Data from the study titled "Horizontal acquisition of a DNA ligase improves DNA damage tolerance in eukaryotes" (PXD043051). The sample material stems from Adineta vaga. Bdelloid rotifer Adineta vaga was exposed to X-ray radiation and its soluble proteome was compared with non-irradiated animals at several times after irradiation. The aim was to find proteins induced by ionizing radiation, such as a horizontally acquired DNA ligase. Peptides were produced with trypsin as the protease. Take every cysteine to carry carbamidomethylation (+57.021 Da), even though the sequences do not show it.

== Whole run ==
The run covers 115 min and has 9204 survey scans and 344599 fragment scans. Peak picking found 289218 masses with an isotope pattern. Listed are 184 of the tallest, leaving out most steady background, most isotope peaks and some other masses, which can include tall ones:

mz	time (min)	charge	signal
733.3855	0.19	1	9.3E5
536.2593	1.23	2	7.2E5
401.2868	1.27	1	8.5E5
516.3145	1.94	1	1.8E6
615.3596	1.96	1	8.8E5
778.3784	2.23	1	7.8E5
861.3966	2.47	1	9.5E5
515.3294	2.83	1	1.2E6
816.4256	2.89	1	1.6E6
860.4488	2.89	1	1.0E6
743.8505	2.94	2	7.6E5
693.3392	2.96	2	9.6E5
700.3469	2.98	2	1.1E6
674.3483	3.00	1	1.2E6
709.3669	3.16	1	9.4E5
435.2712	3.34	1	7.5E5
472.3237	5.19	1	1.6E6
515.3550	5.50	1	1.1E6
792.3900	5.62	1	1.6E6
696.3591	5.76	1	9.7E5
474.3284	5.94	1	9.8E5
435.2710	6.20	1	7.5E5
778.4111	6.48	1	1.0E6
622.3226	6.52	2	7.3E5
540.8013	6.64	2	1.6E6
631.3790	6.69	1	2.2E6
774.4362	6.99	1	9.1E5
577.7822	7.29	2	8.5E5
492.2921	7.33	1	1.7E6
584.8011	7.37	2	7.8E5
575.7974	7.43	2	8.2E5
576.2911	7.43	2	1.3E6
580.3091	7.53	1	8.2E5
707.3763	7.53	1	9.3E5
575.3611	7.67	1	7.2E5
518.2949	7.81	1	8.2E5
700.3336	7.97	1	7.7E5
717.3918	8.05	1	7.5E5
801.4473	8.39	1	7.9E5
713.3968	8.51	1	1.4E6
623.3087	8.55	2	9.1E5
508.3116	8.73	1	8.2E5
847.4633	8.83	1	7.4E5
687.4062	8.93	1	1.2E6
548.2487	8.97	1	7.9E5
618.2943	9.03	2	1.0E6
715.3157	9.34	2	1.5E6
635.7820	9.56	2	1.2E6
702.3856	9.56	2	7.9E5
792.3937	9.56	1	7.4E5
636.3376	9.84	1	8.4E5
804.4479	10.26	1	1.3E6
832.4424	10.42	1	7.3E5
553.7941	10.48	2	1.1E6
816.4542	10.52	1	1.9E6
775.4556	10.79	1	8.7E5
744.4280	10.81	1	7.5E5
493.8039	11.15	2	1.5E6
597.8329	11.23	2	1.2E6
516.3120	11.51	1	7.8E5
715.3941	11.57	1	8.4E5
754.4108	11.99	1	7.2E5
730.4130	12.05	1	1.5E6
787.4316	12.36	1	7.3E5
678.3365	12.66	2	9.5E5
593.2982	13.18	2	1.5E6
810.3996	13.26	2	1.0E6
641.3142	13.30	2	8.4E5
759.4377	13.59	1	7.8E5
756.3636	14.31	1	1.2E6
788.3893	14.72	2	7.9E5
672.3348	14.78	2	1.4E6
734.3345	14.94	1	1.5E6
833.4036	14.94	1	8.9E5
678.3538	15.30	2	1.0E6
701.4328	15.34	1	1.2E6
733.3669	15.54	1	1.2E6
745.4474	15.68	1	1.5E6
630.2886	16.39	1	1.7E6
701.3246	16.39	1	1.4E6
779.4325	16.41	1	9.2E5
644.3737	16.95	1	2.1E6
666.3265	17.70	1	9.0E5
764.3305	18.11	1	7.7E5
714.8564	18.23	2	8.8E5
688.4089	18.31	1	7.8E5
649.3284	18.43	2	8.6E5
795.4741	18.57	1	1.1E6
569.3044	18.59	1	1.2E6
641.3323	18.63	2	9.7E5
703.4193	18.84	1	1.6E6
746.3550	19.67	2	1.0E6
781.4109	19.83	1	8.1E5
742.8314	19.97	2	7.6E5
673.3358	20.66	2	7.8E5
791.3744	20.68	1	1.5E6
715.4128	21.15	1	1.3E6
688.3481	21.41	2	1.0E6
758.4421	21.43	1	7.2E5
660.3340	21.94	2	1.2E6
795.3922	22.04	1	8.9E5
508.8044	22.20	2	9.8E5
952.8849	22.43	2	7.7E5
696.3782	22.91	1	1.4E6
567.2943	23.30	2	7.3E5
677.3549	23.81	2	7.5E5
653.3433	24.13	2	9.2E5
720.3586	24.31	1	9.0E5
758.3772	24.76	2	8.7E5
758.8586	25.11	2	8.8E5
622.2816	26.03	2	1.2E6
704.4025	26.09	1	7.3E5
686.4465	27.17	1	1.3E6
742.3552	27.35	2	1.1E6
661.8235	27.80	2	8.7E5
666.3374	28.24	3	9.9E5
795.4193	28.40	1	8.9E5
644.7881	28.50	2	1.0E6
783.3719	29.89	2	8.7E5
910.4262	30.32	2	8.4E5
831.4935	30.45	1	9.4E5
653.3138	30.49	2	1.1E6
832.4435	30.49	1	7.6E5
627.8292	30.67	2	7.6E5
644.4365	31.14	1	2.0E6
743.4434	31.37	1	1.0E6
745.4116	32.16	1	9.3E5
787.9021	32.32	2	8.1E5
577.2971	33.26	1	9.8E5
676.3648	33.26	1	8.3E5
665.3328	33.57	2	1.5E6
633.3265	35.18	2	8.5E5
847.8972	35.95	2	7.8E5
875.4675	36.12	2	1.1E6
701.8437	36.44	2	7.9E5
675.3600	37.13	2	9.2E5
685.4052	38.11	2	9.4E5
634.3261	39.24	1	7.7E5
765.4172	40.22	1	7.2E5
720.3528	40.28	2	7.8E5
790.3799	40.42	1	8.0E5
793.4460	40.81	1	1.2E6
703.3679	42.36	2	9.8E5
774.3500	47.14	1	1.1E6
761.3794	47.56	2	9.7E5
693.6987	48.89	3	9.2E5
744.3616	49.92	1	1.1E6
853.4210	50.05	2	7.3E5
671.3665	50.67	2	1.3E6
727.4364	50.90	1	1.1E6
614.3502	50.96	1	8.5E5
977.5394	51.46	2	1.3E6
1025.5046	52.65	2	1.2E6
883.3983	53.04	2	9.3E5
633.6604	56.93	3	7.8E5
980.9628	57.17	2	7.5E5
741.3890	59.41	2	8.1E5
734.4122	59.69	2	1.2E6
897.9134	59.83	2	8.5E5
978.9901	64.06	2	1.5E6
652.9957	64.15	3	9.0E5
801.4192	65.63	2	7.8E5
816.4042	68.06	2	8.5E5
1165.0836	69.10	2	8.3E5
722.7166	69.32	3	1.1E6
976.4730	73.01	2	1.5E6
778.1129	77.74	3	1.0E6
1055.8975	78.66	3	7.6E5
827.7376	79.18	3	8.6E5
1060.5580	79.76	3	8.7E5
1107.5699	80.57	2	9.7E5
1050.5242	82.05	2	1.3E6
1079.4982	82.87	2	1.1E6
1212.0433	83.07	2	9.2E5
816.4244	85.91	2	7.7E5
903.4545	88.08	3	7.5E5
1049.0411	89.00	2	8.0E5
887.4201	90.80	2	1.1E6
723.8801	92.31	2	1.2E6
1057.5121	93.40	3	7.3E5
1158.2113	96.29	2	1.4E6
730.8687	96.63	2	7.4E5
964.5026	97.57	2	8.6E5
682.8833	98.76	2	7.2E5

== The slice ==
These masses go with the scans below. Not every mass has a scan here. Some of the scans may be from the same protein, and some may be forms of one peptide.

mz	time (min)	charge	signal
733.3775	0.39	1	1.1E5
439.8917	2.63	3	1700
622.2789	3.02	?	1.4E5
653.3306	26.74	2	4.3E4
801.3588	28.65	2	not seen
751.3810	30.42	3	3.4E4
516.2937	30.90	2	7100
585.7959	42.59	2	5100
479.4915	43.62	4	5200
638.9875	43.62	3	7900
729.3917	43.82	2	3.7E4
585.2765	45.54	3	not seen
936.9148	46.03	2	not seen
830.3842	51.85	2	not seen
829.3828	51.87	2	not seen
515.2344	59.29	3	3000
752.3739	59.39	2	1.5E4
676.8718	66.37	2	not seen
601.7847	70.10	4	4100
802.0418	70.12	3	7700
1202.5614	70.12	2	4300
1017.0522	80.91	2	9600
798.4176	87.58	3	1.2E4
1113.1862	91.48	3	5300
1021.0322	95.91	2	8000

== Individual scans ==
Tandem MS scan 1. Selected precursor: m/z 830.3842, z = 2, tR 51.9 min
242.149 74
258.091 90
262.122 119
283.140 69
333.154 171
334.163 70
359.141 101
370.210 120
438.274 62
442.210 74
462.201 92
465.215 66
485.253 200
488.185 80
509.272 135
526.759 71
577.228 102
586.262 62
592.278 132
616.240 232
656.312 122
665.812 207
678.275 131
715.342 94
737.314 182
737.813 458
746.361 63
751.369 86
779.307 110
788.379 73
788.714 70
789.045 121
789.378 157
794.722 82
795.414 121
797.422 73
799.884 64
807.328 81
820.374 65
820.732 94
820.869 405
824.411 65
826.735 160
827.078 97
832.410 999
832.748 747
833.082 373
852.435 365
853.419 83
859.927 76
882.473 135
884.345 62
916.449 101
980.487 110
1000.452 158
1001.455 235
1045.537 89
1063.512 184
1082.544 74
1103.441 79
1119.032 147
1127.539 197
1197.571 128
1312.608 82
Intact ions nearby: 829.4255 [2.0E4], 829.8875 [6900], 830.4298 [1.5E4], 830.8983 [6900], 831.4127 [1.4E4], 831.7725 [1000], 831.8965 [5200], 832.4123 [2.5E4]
Explained peaks: 820.869 p-H2O++, 852.435 y7+, 485.253 y3+, 333.154 b3+, 678.275 b6+, 1197.571 y10+, 795.414 y6+, 262.122 b2+, 577.228 b5+, 462.201 b4+, 807.328 b7+, 1082.544 y9+
Sequence: NFAEDTQ[Deamidated]GPNVYFR selected as M+1 (confidence 0.80) or NFAEDTQGPNVYFR selected as M+2 (confidence 0.10)
The extra dalton could be deamidation or an isotope peak.
From: 4-alpha-glucanotransferase (EDS130_LOCUS29203, A0A815BUM4, Adineta ricciae)

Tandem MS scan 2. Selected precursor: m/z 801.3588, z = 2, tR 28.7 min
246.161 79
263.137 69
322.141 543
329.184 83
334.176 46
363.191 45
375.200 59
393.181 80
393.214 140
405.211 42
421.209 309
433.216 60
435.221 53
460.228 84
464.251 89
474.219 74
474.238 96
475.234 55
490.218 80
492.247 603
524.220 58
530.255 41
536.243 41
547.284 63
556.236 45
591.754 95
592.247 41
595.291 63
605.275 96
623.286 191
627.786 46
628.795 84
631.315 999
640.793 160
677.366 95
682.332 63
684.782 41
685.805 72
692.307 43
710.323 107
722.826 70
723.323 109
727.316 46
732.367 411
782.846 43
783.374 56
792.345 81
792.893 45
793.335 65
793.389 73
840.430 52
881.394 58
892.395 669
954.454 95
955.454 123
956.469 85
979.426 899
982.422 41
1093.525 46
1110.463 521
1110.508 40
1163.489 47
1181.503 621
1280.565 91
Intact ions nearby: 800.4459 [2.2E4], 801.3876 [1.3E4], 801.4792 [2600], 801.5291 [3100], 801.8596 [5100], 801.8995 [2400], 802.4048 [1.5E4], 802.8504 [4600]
Explained peaks: 631.315 y6+, 979.426 y9+, 892.395 y8+, 1181.503 y11+, 492.247 b5+, 322.141 b3+, 1110.463 y10+, 732.367 y7+, 421.209 b4+, 623.286 b6+, 640.793 y12++, 393.214 a4+, 710.323 b7+, 474.238 b5-H2O+, 605.275 b6-H2O+, 1280.565 y12+, 464.251 a5+, 792.345 p-H2O++, 490.218 y9++, 595.291 a6+, 433.216 y4+, 1163.489 y11-H2O+, 334.176 AYV internal, 692.307 b7-H2O+, 405.211 AYVA internal
Sequence: SAYVAMSCTPTGSNR (confidence 0.99)
From: 4-alpha-glucanotransferase (EDS130_LOCUS29203, A0A815BUM4, Adineta ricciae)

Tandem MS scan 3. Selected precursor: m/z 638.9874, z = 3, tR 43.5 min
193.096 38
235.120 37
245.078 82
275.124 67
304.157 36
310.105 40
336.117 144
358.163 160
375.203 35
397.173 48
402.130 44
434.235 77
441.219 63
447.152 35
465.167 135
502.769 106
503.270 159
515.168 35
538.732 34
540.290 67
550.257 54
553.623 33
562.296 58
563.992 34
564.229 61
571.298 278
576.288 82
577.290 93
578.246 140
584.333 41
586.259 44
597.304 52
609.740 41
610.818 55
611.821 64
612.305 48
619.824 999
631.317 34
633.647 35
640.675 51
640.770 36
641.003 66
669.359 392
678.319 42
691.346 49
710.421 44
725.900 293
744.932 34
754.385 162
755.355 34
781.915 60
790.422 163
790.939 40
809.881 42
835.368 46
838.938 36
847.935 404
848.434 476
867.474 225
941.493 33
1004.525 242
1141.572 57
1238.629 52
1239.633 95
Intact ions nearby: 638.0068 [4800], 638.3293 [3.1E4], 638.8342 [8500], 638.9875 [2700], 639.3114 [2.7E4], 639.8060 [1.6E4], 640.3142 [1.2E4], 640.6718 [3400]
Explained peaks: 619.824 y10++, 848.434 y14++ isotope, 847.935 y14++, 669.359 y11++, 725.900 y12++, 571.298 y9++, 1004.525 y8+, 867.474 y7+, 790.422 y13++, 754.385 y6+, 358.163 DEL internal, 336.117 b3+, 578.246 b5+, 465.167 b4+, 502.769 y8++, 245.078 DE internal, 434.235 y7++, 540.290 y4+, 275.124 HH internal, 441.219 y3+, 781.915 y13-NH3++, 562.296 y9-H2O++, 610.818 y10-H2O++, 1238.629 y10+, 193.096 a2+, 235.120 PH internal, 838.938 y14-H2O++, 447.152 b4-H2O+
Sequence: GYDELVPHHIDVVHER (confidence 0.99)
From: 4-alpha-glucanotransferase (EDS130_LOCUS29203, A0A815BUM4, Adineta ricciae)

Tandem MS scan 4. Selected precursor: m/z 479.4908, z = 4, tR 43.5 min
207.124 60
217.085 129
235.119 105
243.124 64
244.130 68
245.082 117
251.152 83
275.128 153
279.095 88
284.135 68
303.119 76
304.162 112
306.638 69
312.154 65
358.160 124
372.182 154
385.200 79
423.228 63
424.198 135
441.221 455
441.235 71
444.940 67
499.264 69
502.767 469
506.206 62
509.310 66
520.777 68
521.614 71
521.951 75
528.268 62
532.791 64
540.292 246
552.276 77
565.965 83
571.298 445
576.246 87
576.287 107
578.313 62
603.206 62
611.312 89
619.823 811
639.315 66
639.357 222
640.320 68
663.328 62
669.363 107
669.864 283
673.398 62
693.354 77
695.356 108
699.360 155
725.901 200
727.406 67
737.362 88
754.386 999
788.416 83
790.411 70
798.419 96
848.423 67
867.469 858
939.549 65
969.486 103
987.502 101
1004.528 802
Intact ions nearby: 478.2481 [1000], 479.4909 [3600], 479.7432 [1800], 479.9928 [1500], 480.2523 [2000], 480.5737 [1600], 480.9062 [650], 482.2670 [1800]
Same neutral mass as scan 3, in a different charge state and at about the same time. Shared peaks include scan 3's y6+, y7+, y8+, y8++, y9++, y10++, y11++ and y12++.
Explained peaks: 754.386 y6+, 867.469 y7+, 619.823 y10++, 1004.528 y8+, 502.767 y8++, 441.221 y3+, 571.298 y9++, 540.292 y4+, 639.357 y5+, 725.901 y12++, 699.360 PHHIDV internal, 424.198 y3-NH3+, 358.160 DEL internal, 304.162 y2+, 669.363 y11++, 235.119 PH internal, 987.502 y8-NH3+, 611.312 y10-NH3++, 737.362 y6-NH3+, 251.152 HI internal, 207.124 PH-CO internal
Sequence: GYDELVPHHIDVVHER (confidence 0.99)
From: 4-alpha-glucanotransferase (EDS130_LOCUS29203, A0A815BUM4, Adineta ricciae)

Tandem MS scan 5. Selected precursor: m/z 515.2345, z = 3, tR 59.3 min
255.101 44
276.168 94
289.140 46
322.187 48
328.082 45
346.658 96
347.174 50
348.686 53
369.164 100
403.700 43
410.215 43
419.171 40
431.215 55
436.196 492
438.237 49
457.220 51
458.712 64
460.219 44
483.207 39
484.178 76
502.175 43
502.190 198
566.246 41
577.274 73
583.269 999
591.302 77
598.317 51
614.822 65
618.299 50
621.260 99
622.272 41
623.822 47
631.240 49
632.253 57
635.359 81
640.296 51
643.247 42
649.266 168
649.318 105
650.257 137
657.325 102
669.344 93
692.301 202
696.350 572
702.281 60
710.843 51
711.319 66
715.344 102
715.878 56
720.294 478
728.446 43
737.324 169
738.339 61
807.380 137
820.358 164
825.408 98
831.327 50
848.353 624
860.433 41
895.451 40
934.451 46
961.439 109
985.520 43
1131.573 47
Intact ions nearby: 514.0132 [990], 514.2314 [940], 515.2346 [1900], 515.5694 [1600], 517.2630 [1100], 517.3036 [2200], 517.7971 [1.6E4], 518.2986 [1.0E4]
Explained peaks: 583.269 y4+, 848.353 b7+, 696.350 y5+, 436.196 y3+, 720.294 b6+, 692.301 a6+, 502.190 b4+, 649.266 b5+, 820.358 a7+, 807.380 y6-NH3+, 961.439 b8+, 657.325 y10++, 621.260 a5+, 276.168 y2+, 591.302 y9-NH3++, 484.178 b4-H2O+, 702.281 b6-H2O+, 831.327 b7-NH3+, 347.174 FAQ internal, 631.240 b5-H2O+, 328.082 b3-H2O+, 403.700 y6-H2O++, 566.246 y4-NH3+, 419.171 y3-NH3+, 895.451 y7+
Sequence: DDDRFAQLFCTR (confidence 0.99)
From: 4-alpha-glucanotransferase (EDS130_LOCUS29203, A0A815BUM4, Adineta ricciae)

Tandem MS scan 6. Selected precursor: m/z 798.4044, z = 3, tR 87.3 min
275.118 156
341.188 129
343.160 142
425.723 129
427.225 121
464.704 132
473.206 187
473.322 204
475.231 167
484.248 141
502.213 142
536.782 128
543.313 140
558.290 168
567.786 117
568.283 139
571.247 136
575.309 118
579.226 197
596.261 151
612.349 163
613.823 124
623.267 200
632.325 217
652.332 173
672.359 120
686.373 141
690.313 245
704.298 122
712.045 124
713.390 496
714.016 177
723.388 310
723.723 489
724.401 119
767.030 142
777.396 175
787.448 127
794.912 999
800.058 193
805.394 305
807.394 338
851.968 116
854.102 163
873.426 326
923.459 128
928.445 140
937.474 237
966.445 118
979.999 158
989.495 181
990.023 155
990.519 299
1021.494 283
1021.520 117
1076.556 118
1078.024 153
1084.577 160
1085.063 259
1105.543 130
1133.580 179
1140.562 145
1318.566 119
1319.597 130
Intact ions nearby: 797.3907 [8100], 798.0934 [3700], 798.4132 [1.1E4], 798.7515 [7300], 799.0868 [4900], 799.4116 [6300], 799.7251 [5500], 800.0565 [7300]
Explained peaks: 794.912 y14++, 713.390 y6+, 873.426 y7+, 805.394 b7+, 1133.580 y9+, 777.396 a7+, 558.290 y9-H2O++, 612.349 y5+, 1140.562 y20++, 343.160 PASS internal
Sequence: IAACFEIPASSILFCTLNTHK (confidence 0.90)
From: PDZ domain-containing protein (EDS130_LOCUS4306, A0A813S4W6, Adineta ricciae)

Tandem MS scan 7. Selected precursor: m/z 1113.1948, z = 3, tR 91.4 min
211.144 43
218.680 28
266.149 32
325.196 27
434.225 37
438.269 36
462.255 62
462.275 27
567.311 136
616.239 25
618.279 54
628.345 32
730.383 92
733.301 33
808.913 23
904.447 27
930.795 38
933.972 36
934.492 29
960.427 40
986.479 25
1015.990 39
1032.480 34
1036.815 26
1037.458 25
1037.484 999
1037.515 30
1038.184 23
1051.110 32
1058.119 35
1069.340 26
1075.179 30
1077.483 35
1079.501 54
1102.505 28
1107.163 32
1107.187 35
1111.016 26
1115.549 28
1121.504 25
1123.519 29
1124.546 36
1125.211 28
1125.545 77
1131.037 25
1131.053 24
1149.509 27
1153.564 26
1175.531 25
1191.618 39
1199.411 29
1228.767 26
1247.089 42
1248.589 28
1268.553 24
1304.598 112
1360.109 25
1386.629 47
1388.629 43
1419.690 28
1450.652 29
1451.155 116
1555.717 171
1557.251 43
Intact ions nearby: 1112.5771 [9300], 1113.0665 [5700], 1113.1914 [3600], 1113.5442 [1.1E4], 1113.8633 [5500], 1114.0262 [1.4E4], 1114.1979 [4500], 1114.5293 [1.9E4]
Explained peaks: none made
Sequence: not identified

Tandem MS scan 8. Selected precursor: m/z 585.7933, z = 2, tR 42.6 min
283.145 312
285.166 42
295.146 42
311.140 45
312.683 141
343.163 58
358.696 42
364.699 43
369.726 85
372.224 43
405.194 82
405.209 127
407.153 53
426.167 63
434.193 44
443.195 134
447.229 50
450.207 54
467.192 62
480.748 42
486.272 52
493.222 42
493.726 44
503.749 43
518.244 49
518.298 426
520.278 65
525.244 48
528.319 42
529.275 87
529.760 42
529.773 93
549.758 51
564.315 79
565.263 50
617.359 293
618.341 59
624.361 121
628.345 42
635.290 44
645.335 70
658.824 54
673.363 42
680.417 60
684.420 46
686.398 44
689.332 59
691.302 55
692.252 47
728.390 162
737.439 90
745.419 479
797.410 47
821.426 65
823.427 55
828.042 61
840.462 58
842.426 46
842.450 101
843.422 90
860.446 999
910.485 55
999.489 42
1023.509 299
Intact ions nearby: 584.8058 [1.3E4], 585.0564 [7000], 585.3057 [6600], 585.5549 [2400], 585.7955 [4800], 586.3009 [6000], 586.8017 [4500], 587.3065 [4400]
Explained peaks: none made
Sequence: no confident match

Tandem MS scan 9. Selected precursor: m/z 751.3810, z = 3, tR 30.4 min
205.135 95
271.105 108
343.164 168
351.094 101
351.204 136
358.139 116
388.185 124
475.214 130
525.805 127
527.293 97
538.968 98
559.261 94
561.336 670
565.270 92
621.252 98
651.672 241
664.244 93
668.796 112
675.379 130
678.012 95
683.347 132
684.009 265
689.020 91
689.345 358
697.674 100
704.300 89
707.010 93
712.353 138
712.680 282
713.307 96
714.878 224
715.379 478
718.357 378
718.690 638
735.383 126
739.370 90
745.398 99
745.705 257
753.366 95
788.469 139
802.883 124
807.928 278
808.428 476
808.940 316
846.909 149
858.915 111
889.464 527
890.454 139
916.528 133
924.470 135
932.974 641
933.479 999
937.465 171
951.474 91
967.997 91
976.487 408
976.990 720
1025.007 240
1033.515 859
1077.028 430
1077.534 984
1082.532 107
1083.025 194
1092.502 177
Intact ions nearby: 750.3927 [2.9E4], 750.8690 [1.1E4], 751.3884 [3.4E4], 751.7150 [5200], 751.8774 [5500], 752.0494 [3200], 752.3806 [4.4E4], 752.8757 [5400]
Explained peaks: 933.479 y16++ isotope, 1077.534 y19++ isotope, 1033.515 y18++, 976.990 y17++ isotope, 932.974 y16++, 718.690 y19+++ isotope, 889.464 y15++, 808.428 y14++ isotope, 1077.028 y19++, 976.487 y17++, 718.357 y19+++, 689.345 y18+++, 807.928 y14++, 745.705 p-NH3+++, 1025.007 b18++, 351.204 y3+, 924.470 y16-NH3++, 475.214 b5+, 388.185 b4+, 621.252 b6-NH3+, 951.474 b17++, 967.997 y17-NH3++
Sequence: VSNSSYSITHHHQLNPVFGK (confidence 0.90)
From: 4-alpha-glucanotransferase (EDS130_LOCUS29203, A0A815BUM4, Adineta ricciae)

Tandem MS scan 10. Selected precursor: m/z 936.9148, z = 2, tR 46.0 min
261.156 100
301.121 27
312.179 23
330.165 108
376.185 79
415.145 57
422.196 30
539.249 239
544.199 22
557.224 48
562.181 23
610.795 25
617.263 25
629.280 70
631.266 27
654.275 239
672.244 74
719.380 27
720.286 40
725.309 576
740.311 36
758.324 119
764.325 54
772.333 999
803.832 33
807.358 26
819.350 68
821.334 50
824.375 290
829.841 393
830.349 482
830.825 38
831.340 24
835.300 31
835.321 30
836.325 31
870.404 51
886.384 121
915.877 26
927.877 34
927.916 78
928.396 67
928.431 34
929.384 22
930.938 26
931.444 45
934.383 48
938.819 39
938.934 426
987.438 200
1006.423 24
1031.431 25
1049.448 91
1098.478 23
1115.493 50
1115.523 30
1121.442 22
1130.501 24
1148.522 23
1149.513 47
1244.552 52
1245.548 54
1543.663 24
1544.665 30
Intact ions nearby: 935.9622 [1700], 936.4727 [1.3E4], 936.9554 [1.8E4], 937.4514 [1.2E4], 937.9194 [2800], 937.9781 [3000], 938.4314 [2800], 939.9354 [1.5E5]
Explained peaks: none made
Sequence: no peptide assigned

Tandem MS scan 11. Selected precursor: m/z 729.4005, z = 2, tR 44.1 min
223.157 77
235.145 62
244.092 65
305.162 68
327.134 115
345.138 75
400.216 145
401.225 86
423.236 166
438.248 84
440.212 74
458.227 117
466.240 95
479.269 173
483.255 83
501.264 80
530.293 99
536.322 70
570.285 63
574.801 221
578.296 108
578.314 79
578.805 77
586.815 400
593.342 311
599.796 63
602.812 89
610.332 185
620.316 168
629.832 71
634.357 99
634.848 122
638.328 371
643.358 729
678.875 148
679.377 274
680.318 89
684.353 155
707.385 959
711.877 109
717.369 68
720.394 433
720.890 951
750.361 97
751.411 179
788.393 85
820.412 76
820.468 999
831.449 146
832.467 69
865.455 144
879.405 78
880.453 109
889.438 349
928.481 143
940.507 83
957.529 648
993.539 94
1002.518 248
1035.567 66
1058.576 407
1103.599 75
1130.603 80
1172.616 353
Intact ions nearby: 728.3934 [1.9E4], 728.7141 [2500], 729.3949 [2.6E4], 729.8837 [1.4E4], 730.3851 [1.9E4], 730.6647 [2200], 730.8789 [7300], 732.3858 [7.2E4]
Explained peaks: 820.468 y7+, 707.385 y6+, 720.890 p-NH3++, 643.358 y11++, 957.529 y8+, 720.394 p-H2O++, 1058.576 y9+, 586.815 y10++, 638.328 b6+, 1172.616 y10+, 593.342 y5+, 610.332 a6+, 751.411 b7+, 479.269 y8++, 620.316 b6-H2O+, 423.236 y3+, 678.875 y12++, 400.216 b4+, 865.455 b8+, 634.848 y11-NH3++, 578.296 y10-NH3++, 634.357 y11-H2O++, 466.240 INTH internal, 483.255 b5-H2O+, 940.507 y8-NH3+, 501.264 b5+, 536.322 y4+, 1035.567 b10+
Sequence: TAINTHLNGLSFR[Methyl] (confidence 0.80) or none of these (confidence 0.20)
From: 4-alpha-glucanotransferase (EDS130_LOCUS29203, A0A815BUM4, Adineta ricciae), if the peptide is right

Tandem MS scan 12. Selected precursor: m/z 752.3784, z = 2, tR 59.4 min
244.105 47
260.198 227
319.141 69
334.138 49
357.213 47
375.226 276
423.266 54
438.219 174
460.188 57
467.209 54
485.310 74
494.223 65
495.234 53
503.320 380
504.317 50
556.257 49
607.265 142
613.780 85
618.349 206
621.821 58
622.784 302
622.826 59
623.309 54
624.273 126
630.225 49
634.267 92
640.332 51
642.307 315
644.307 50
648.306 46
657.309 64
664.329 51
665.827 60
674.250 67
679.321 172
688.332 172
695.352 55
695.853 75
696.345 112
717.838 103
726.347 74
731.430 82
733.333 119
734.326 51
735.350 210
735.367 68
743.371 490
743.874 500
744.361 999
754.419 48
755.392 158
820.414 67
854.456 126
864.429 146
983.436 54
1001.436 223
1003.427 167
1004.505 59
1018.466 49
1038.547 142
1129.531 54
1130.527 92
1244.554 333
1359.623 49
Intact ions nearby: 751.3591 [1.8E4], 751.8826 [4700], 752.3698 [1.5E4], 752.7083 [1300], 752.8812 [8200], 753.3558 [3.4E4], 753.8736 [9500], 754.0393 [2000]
Explained peaks: none made
Sequence: not identified

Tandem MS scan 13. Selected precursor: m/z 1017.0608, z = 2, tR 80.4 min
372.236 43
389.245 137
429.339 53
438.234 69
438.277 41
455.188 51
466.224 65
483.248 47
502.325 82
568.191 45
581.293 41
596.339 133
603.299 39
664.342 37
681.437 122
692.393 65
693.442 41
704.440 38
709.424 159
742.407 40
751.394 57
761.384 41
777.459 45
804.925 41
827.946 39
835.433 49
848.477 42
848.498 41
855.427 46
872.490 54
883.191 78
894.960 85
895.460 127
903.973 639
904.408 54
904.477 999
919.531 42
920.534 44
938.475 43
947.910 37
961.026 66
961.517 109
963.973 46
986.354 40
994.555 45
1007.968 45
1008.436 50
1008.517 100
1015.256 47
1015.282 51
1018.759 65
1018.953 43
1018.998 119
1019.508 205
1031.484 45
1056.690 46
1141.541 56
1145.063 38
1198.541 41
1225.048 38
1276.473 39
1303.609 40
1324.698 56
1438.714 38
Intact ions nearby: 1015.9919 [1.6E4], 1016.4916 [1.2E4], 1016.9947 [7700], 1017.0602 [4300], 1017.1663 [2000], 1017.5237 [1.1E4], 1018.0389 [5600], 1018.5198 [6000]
Explained peaks: none made
Sequence: not identified

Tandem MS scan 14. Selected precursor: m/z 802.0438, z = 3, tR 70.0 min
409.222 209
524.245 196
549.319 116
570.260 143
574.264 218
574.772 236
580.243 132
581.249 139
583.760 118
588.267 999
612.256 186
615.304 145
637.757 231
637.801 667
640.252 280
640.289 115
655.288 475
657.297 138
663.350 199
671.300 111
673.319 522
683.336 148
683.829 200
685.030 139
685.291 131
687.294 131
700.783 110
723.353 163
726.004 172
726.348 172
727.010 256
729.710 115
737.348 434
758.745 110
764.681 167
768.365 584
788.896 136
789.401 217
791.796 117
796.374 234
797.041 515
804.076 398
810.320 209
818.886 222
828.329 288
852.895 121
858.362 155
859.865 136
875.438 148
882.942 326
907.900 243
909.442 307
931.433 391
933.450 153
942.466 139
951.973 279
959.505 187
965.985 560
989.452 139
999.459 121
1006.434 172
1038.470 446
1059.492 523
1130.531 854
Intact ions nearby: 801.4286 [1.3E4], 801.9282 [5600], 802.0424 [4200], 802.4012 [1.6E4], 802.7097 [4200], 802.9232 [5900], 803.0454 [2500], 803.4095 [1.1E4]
Explained peaks: 588.267 b10++, 1130.531 y9+, 637.801 b11++, 768.365 y6+, 1059.492 y8+, 673.319 b12++, 655.288 y5+, 1038.470 b9+, 737.348 b13++, 931.433 y7+, 882.942 y15++, 828.329 b7+, 640.252 b5+, 796.374 p-NH3+++, 818.886 b14++, 789.401 y13++ isotope, 409.222 y3+, 810.320 b7-H2O+, 683.829 y11++, 524.245 y4+, 612.256 a5+, 726.004 y18+++, 615.304 y10++, 942.466 y16-H2O++, 989.452 b17-H2O++, 788.896 y13++
Sequence: LDNCHSTPLHVAQYLMDYAR (confidence 0.99)
From: 4-alpha-glucanotransferase (EDS130_LOCUS29203, A0A815BUM4, Adineta ricciae)

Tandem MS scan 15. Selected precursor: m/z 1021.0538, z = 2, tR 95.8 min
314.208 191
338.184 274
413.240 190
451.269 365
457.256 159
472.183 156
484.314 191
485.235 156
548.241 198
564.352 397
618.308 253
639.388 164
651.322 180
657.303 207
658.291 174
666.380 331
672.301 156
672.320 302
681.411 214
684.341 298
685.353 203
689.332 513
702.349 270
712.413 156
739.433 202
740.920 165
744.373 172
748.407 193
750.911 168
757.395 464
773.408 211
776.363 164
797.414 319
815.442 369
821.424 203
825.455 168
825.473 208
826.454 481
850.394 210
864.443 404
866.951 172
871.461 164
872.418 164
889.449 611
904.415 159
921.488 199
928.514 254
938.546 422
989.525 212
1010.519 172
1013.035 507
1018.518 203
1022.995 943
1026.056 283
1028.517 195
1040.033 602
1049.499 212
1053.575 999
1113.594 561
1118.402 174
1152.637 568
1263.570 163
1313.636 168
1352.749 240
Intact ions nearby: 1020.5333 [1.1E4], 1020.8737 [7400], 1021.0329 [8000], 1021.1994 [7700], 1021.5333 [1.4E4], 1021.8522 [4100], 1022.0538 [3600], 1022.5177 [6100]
Explained peaks: 1053.575 y8+, 1152.637 y9+, 938.546 y7+, 564.352 y4+, 451.269 y3+, 338.184 y2+, 1352.749 y11+, 314.208 b3+, 825.455 y6+, 871.461 b8-H2O+
Sequence: TLVSKCSLVDLNFLLYR (confidence 0.90)
From: a variant or close relative of 4-alpha-glucanotransferase (EDS130_LOCUS29203, A0A815BUM4, Adineta ricciae)

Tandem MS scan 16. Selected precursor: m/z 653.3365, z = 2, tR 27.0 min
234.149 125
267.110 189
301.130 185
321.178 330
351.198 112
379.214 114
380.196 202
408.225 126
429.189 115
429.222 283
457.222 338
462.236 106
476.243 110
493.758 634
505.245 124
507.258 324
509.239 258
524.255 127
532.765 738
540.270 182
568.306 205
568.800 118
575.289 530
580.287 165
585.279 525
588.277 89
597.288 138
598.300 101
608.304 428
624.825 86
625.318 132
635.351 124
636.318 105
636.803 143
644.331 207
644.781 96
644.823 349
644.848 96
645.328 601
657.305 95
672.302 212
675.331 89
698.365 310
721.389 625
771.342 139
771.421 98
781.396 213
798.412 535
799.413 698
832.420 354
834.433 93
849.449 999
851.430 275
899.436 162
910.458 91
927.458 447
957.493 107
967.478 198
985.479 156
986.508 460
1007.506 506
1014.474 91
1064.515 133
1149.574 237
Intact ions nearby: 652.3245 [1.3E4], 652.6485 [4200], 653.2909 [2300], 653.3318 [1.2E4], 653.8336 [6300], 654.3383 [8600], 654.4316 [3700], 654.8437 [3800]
Explained peaks: 849.449 y7+, 799.413 b7+, 493.758 y8++, 721.389 y6+, 575.289 y9++, 585.279 b5+, 986.508 y8+, 608.304 y5+, 832.420 y7-NH3+, 644.823 p-NH3++, 457.222 b4+, 321.178 y3+, 507.258 y4+, 698.365 b6+, 1149.574 y9+, 781.396 b7-H2O+, 644.331 p-H2O++, 967.478 b8-H2O+, 301.130 YH internal, 580.287 b10++, 234.149 y2+, 429.189 YHQ internal, 379.214 HQL internal, 771.421 a7+, 624.825 y10++
Sequence: GVYHQLTWSSK (confidence 0.99)
From: a variant or close relative of 4-alpha-glucanotransferase (EDS130_LOCUS29203, A0A815BUM4, Adineta ricciae)
Likely co-fragmented peptide: LEHEYINNFK (2+), giving 380.196 b3+, 408.225 y3+, 509.239 b4+, 635.351 y5+, 672.302 b5+, 798.412 y6+, 927.458 y7+, 1064.515 y8+

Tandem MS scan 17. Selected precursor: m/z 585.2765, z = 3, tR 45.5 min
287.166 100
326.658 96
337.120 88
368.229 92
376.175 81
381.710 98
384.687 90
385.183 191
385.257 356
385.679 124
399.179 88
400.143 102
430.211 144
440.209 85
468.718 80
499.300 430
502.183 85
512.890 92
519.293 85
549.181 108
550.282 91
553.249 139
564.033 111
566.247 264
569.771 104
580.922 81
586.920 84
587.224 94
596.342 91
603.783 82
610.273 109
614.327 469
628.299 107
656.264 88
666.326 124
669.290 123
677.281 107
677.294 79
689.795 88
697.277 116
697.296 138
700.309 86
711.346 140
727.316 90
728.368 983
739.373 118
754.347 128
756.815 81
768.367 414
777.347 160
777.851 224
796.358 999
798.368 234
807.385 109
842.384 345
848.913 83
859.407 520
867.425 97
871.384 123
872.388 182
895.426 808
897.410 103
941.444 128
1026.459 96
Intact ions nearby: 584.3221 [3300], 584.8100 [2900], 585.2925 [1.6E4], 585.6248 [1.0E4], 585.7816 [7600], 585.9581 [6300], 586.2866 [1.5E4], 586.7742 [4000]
Explained peaks: 796.358 b7+, 728.368 y6+, 895.426 b8+, 859.407 y7+, 614.327 y5+, 499.300 y4+, 768.367 a7+, 385.257 y3+, 842.384 y7-NH3+, 430.211 y7++, 711.346 y6-NH3+, 553.249 b5+, 941.444 y8-NH3+, 610.273 b6+, 867.425 a8+, 1026.459 b9+, 368.229 y3-NH3+
Sequence: VMAHNGWVMNDNPLR (confidence 0.90)
From: a variant or close relative of 4-alpha-glucanotransferase (EDS130_LOCUS29203, A0A815BUM4, Adineta ricciae)

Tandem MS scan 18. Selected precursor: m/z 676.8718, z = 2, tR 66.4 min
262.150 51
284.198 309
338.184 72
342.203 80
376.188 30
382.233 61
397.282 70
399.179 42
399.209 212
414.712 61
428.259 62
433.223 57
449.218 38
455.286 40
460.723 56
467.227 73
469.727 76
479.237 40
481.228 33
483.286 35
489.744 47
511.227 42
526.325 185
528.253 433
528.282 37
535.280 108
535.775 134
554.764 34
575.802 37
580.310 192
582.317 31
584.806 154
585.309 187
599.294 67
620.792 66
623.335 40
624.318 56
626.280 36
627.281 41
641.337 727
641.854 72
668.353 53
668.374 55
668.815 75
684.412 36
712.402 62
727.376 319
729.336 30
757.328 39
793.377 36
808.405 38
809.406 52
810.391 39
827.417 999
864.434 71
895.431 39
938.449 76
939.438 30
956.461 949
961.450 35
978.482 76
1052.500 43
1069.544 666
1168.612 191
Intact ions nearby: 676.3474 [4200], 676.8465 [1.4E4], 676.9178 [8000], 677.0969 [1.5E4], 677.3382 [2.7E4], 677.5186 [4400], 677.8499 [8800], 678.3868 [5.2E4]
Explained peaks: 827.417 y6+, 956.461 y7+, 641.337 y5+, 1069.544 y8+, 528.253 y4+, 284.198 b3+, 399.209 y3+, 1168.612 y9+, 585.309 y9++ isotope, 526.325 b5+, 584.806 y9++, 535.280 y8++, 342.203 VLE internal, 469.727 y7-H2O++, 938.449 y7-H2O+, 467.227 LEHS internal, 397.282 b4+, 712.402 b6+, 624.318 y5-NH3+, 668.353 p-NH3++, 809.406 y6-H2O+, 262.150 y2+, 511.227 y4-NH3+, 455.286 LVLE internal, 623.335 y5-H2O+, 810.391 y6-NH3+, 575.802 y9-H2O++, 528.282 VLEW internal, 684.412 a6+, 939.438 y7-NH3+
Sequence: ALVLEWLEHSR (confidence 0.99)
From: LisH domain-containing protein (XAT740_LOCUS1196, A0A813QF27, Adineta ricciae)

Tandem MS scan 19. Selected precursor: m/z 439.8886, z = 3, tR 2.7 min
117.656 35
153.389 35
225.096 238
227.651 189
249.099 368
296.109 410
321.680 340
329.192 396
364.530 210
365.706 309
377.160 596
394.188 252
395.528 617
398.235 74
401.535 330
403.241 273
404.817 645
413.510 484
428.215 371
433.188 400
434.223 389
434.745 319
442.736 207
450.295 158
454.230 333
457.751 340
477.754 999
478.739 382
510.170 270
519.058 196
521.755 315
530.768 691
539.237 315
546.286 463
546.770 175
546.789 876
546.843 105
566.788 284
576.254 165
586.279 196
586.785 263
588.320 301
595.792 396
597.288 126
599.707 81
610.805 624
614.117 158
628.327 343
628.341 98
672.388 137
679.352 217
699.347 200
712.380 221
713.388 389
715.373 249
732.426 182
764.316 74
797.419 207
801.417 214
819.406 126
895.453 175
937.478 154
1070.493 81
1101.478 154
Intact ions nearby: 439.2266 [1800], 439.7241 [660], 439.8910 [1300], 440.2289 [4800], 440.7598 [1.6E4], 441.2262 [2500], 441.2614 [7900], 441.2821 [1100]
Explained peaks: none made
Sequence: no confident match

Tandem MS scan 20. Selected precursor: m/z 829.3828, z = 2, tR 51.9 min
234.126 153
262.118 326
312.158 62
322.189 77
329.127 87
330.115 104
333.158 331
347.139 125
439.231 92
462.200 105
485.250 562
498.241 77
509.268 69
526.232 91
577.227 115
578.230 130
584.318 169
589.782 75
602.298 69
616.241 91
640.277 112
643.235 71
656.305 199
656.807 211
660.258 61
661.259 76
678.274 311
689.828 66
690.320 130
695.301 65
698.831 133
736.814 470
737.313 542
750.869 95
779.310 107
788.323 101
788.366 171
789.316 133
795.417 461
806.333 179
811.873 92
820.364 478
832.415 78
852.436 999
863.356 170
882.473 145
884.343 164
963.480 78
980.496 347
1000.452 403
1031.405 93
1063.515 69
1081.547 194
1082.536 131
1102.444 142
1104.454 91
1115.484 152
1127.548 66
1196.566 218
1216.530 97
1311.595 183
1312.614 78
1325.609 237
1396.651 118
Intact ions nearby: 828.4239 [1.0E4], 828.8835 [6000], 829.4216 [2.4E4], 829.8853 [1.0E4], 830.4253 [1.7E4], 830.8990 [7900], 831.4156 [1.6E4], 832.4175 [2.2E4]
Explained peaks: 852.436 y7+, 485.250 y3+, 795.417 y6+, 980.496 y8+, 333.158 b3+, 262.118 b2+, 678.274 b6+, 1325.609 y11+, 1196.566 y10+, 1081.547 y9+, 806.333 b7+, 863.356 b8+, 584.318 y4+, 234.126 a2+, 698.831 y12++, 789.316 b7-NH3+, 690.320 y12-NH3++, 1396.651 y12+, 577.227 b5+, 462.200 b4+, 788.323 b7-H2O+, 963.480 y8-NH3+, 322.189 y2+, 589.782 y10-H2O++, 689.828 y12-H2O++, 660.258 b6-H2O+
Sequence: NFAEDTQGPNVYFR (confidence 0.99)
From: 4-alpha-glucanotransferase (EDS130_LOCUS29203, A0A815BUM4, Adineta ricciae)

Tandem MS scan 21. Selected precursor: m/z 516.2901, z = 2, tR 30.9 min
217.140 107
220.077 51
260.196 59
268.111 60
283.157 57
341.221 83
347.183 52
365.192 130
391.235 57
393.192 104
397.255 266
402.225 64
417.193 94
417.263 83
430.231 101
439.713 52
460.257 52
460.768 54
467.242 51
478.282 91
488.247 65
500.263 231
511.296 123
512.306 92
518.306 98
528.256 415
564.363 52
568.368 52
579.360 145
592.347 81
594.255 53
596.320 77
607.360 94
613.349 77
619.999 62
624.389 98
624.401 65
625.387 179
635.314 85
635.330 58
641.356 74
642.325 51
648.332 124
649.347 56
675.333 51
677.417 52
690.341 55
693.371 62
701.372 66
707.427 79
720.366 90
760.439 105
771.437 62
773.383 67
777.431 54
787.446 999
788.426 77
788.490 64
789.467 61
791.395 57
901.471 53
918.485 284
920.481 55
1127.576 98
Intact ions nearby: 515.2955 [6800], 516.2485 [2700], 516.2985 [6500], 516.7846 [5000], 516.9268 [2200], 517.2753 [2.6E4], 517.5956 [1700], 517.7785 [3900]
Explained peaks: 787.446 y6+, 528.256 YLNH internal, 918.485 y7+, 397.255 y3+, 365.192 LNH internal, 511.296 y4+, 217.140 a2+, 624.389 y5+, 607.360 y5-NH3+, 260.196 y2+, 635.330 b5+, 901.471 y7-NH3+
Sequence: LMYLNHLK (confidence 0.99)
From: a variant or close relative of 4-alpha-glucanotransferase (EDS130_LOCUS29203, A0A815BUM4, Adineta ricciae)

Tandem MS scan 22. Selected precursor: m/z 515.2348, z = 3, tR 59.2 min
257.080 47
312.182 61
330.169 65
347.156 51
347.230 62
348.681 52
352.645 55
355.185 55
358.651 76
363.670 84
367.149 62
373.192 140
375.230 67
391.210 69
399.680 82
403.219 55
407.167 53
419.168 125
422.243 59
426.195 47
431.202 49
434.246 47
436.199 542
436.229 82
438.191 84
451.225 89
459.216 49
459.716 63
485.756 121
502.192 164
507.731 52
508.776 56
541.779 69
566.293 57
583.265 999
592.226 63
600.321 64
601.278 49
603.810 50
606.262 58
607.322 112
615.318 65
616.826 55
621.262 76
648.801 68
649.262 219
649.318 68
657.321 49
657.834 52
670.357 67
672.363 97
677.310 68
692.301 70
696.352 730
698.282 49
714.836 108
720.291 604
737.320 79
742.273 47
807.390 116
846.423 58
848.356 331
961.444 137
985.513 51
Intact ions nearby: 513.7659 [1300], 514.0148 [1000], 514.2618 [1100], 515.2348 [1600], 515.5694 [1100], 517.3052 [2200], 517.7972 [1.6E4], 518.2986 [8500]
Same precursor as scan 5 and at about the same time. Recurring here: that scan's b5+, b6+, b7+, b8+, y3+, y4+, y5+ and y10++.
Explained peaks: 583.265 y4+, 696.352 y5+, 720.291 b6+, 436.199 y3+, 848.356 b7+, 649.262 b5+, 502.192 b4+, 961.444 b8+, 419.168 y3-NH3+, 807.390 y6-NH3+, 714.836 y11++, 621.262 a5+, 692.301 a6+, 648.801 y10-NH3++, 348.681 y5++, 657.321 y10++
Sequence: DDDRFAQLFCTR (confidence 0.99)
From: 4-alpha-glucanotransferase (EDS130_LOCUS29203, A0A815BUM4, Adineta ricciae)

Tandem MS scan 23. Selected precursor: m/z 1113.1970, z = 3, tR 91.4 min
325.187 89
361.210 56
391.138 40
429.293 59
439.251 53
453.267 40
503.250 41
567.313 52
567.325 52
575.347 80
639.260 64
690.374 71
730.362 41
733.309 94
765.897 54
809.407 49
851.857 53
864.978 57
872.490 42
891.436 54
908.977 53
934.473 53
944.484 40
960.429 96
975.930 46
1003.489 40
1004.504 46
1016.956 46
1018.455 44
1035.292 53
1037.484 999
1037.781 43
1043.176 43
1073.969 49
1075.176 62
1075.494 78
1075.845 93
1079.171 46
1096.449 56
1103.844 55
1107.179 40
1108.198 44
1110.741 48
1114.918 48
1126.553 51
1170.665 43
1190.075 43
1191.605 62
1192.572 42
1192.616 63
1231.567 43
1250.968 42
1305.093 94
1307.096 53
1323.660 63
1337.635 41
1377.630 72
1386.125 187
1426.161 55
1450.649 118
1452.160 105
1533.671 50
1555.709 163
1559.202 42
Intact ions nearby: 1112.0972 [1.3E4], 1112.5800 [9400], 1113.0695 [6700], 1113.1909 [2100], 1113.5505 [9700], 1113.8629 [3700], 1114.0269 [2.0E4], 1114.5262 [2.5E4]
Explained peaks: 1037.484 y28+++, 1386.125 y25++, 1555.709 y28++, 960.429 b8+, 325.187 b3+, 575.347 y5+, 1377.630 y25-NH3++, 690.374 y6+, 1192.616 y11+ isotope, 1075.176 y29+++, 1191.605 y11+, 361.210 y3+, 567.313 b5+, 1073.969 b19++, 503.250 PVE[Methyl]Y internal, 1107.179 p-H2O+++, 453.267 LPVE[Methyl] internal
Sequence: NLPVE[Methyl]YDDESMSQSISHSIISSVDDITVDK (confidence 0.35) or none of these (confidence 0.65)
From: LisH domain-containing protein (XAT740_LOCUS1196, A0A813QF27, Adineta ricciae), if the peptide is right

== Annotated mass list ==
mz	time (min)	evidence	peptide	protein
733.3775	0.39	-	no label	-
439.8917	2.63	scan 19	no label	-
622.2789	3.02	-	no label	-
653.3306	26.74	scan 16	GVYHQLTWSSK	a variant or close relative of 4-alpha-glucanotransferase (A0A815BUM4)
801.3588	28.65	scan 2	SAYVAMSCTPTGSNR	4-alpha-glucanotransferase (A0A815BUM4)
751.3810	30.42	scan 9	VSNSSYSITHHHQLNPVFGK	4-alpha-glucanotransferase (A0A815BUM4)
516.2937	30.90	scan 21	LMYLNHLK	a variant or close relative of 4-alpha-glucanotransferase (A0A815BUM4)
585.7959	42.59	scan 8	no label	-
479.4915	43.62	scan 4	GYDELVPHHIDVVHER	4-alpha-glucanotransferase (A0A815BUM4)
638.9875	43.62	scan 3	GYDELVPHHIDVVHER	4-alpha-glucanotransferase (A0A815BUM4)
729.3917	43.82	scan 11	TAINTHLNGLSFR[Methyl] (uncertain)	4-alpha-glucanotransferase (A0A815BUM4), if the peptide is right
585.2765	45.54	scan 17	VMAHNGWVMNDNPLR	a variant or close relative of 4-alpha-glucanotransferase (A0A815BUM4)
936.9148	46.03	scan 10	no label	-
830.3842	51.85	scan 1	NFAEDTQ[Deamidated]GPNVYFR selected as M+1 (uncertain)	4-alpha-glucanotransferase (A0A815BUM4)
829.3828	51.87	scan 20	NFAEDTQGPNVYFR	4-alpha-glucanotransferase (A0A815BUM4)
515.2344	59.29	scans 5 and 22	DDDRFAQLFCTR	4-alpha-glucanotransferase (A0A815BUM4)
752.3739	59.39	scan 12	no label	-
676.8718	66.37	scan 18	ALVLEWLEHSR	LisH domain-containing protein (A0A813QF27)
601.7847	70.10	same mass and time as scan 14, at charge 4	LDNCHSTPLHVAQYLMDYAR	4-alpha-glucanotransferase (A0A815BUM4)
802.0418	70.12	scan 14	LDNCHSTPLHVAQYLMDYAR	4-alpha-glucanotransferase (A0A815BUM4)
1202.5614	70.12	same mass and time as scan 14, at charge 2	LDNCHSTPLHVAQYLMDYAR	4-alpha-glucanotransferase (A0A815BUM4)
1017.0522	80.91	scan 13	no label	-
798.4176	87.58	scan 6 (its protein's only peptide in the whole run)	IAACFEIPASSILFCTLNTHK	PDZ domain-containing protein (A0A813S4W6) (rests on one peptide)
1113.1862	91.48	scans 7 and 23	NLPVE[Methyl]YDDESMSQSISHSIISSVDDITVDK (only a guess)	LisH domain-containing protein (A0A813QF27), if the peptide is right
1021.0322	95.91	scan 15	TLVSKCSLVDLNFLLYR	a variant or close relative of 4-alpha-glucanotransferase (A0A815BUM4)

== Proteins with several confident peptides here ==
- Scans 1, 2, 3, 4, 5, 9, 14, 15, 16, 17, 20, 21 and 22: 10 peptides of 4-alpha-glucanotransferase (EDS130_LOCUS29203, A0A815BUM4, Adineta ricciae) or of its close relatives. Scan 11 may belong here too.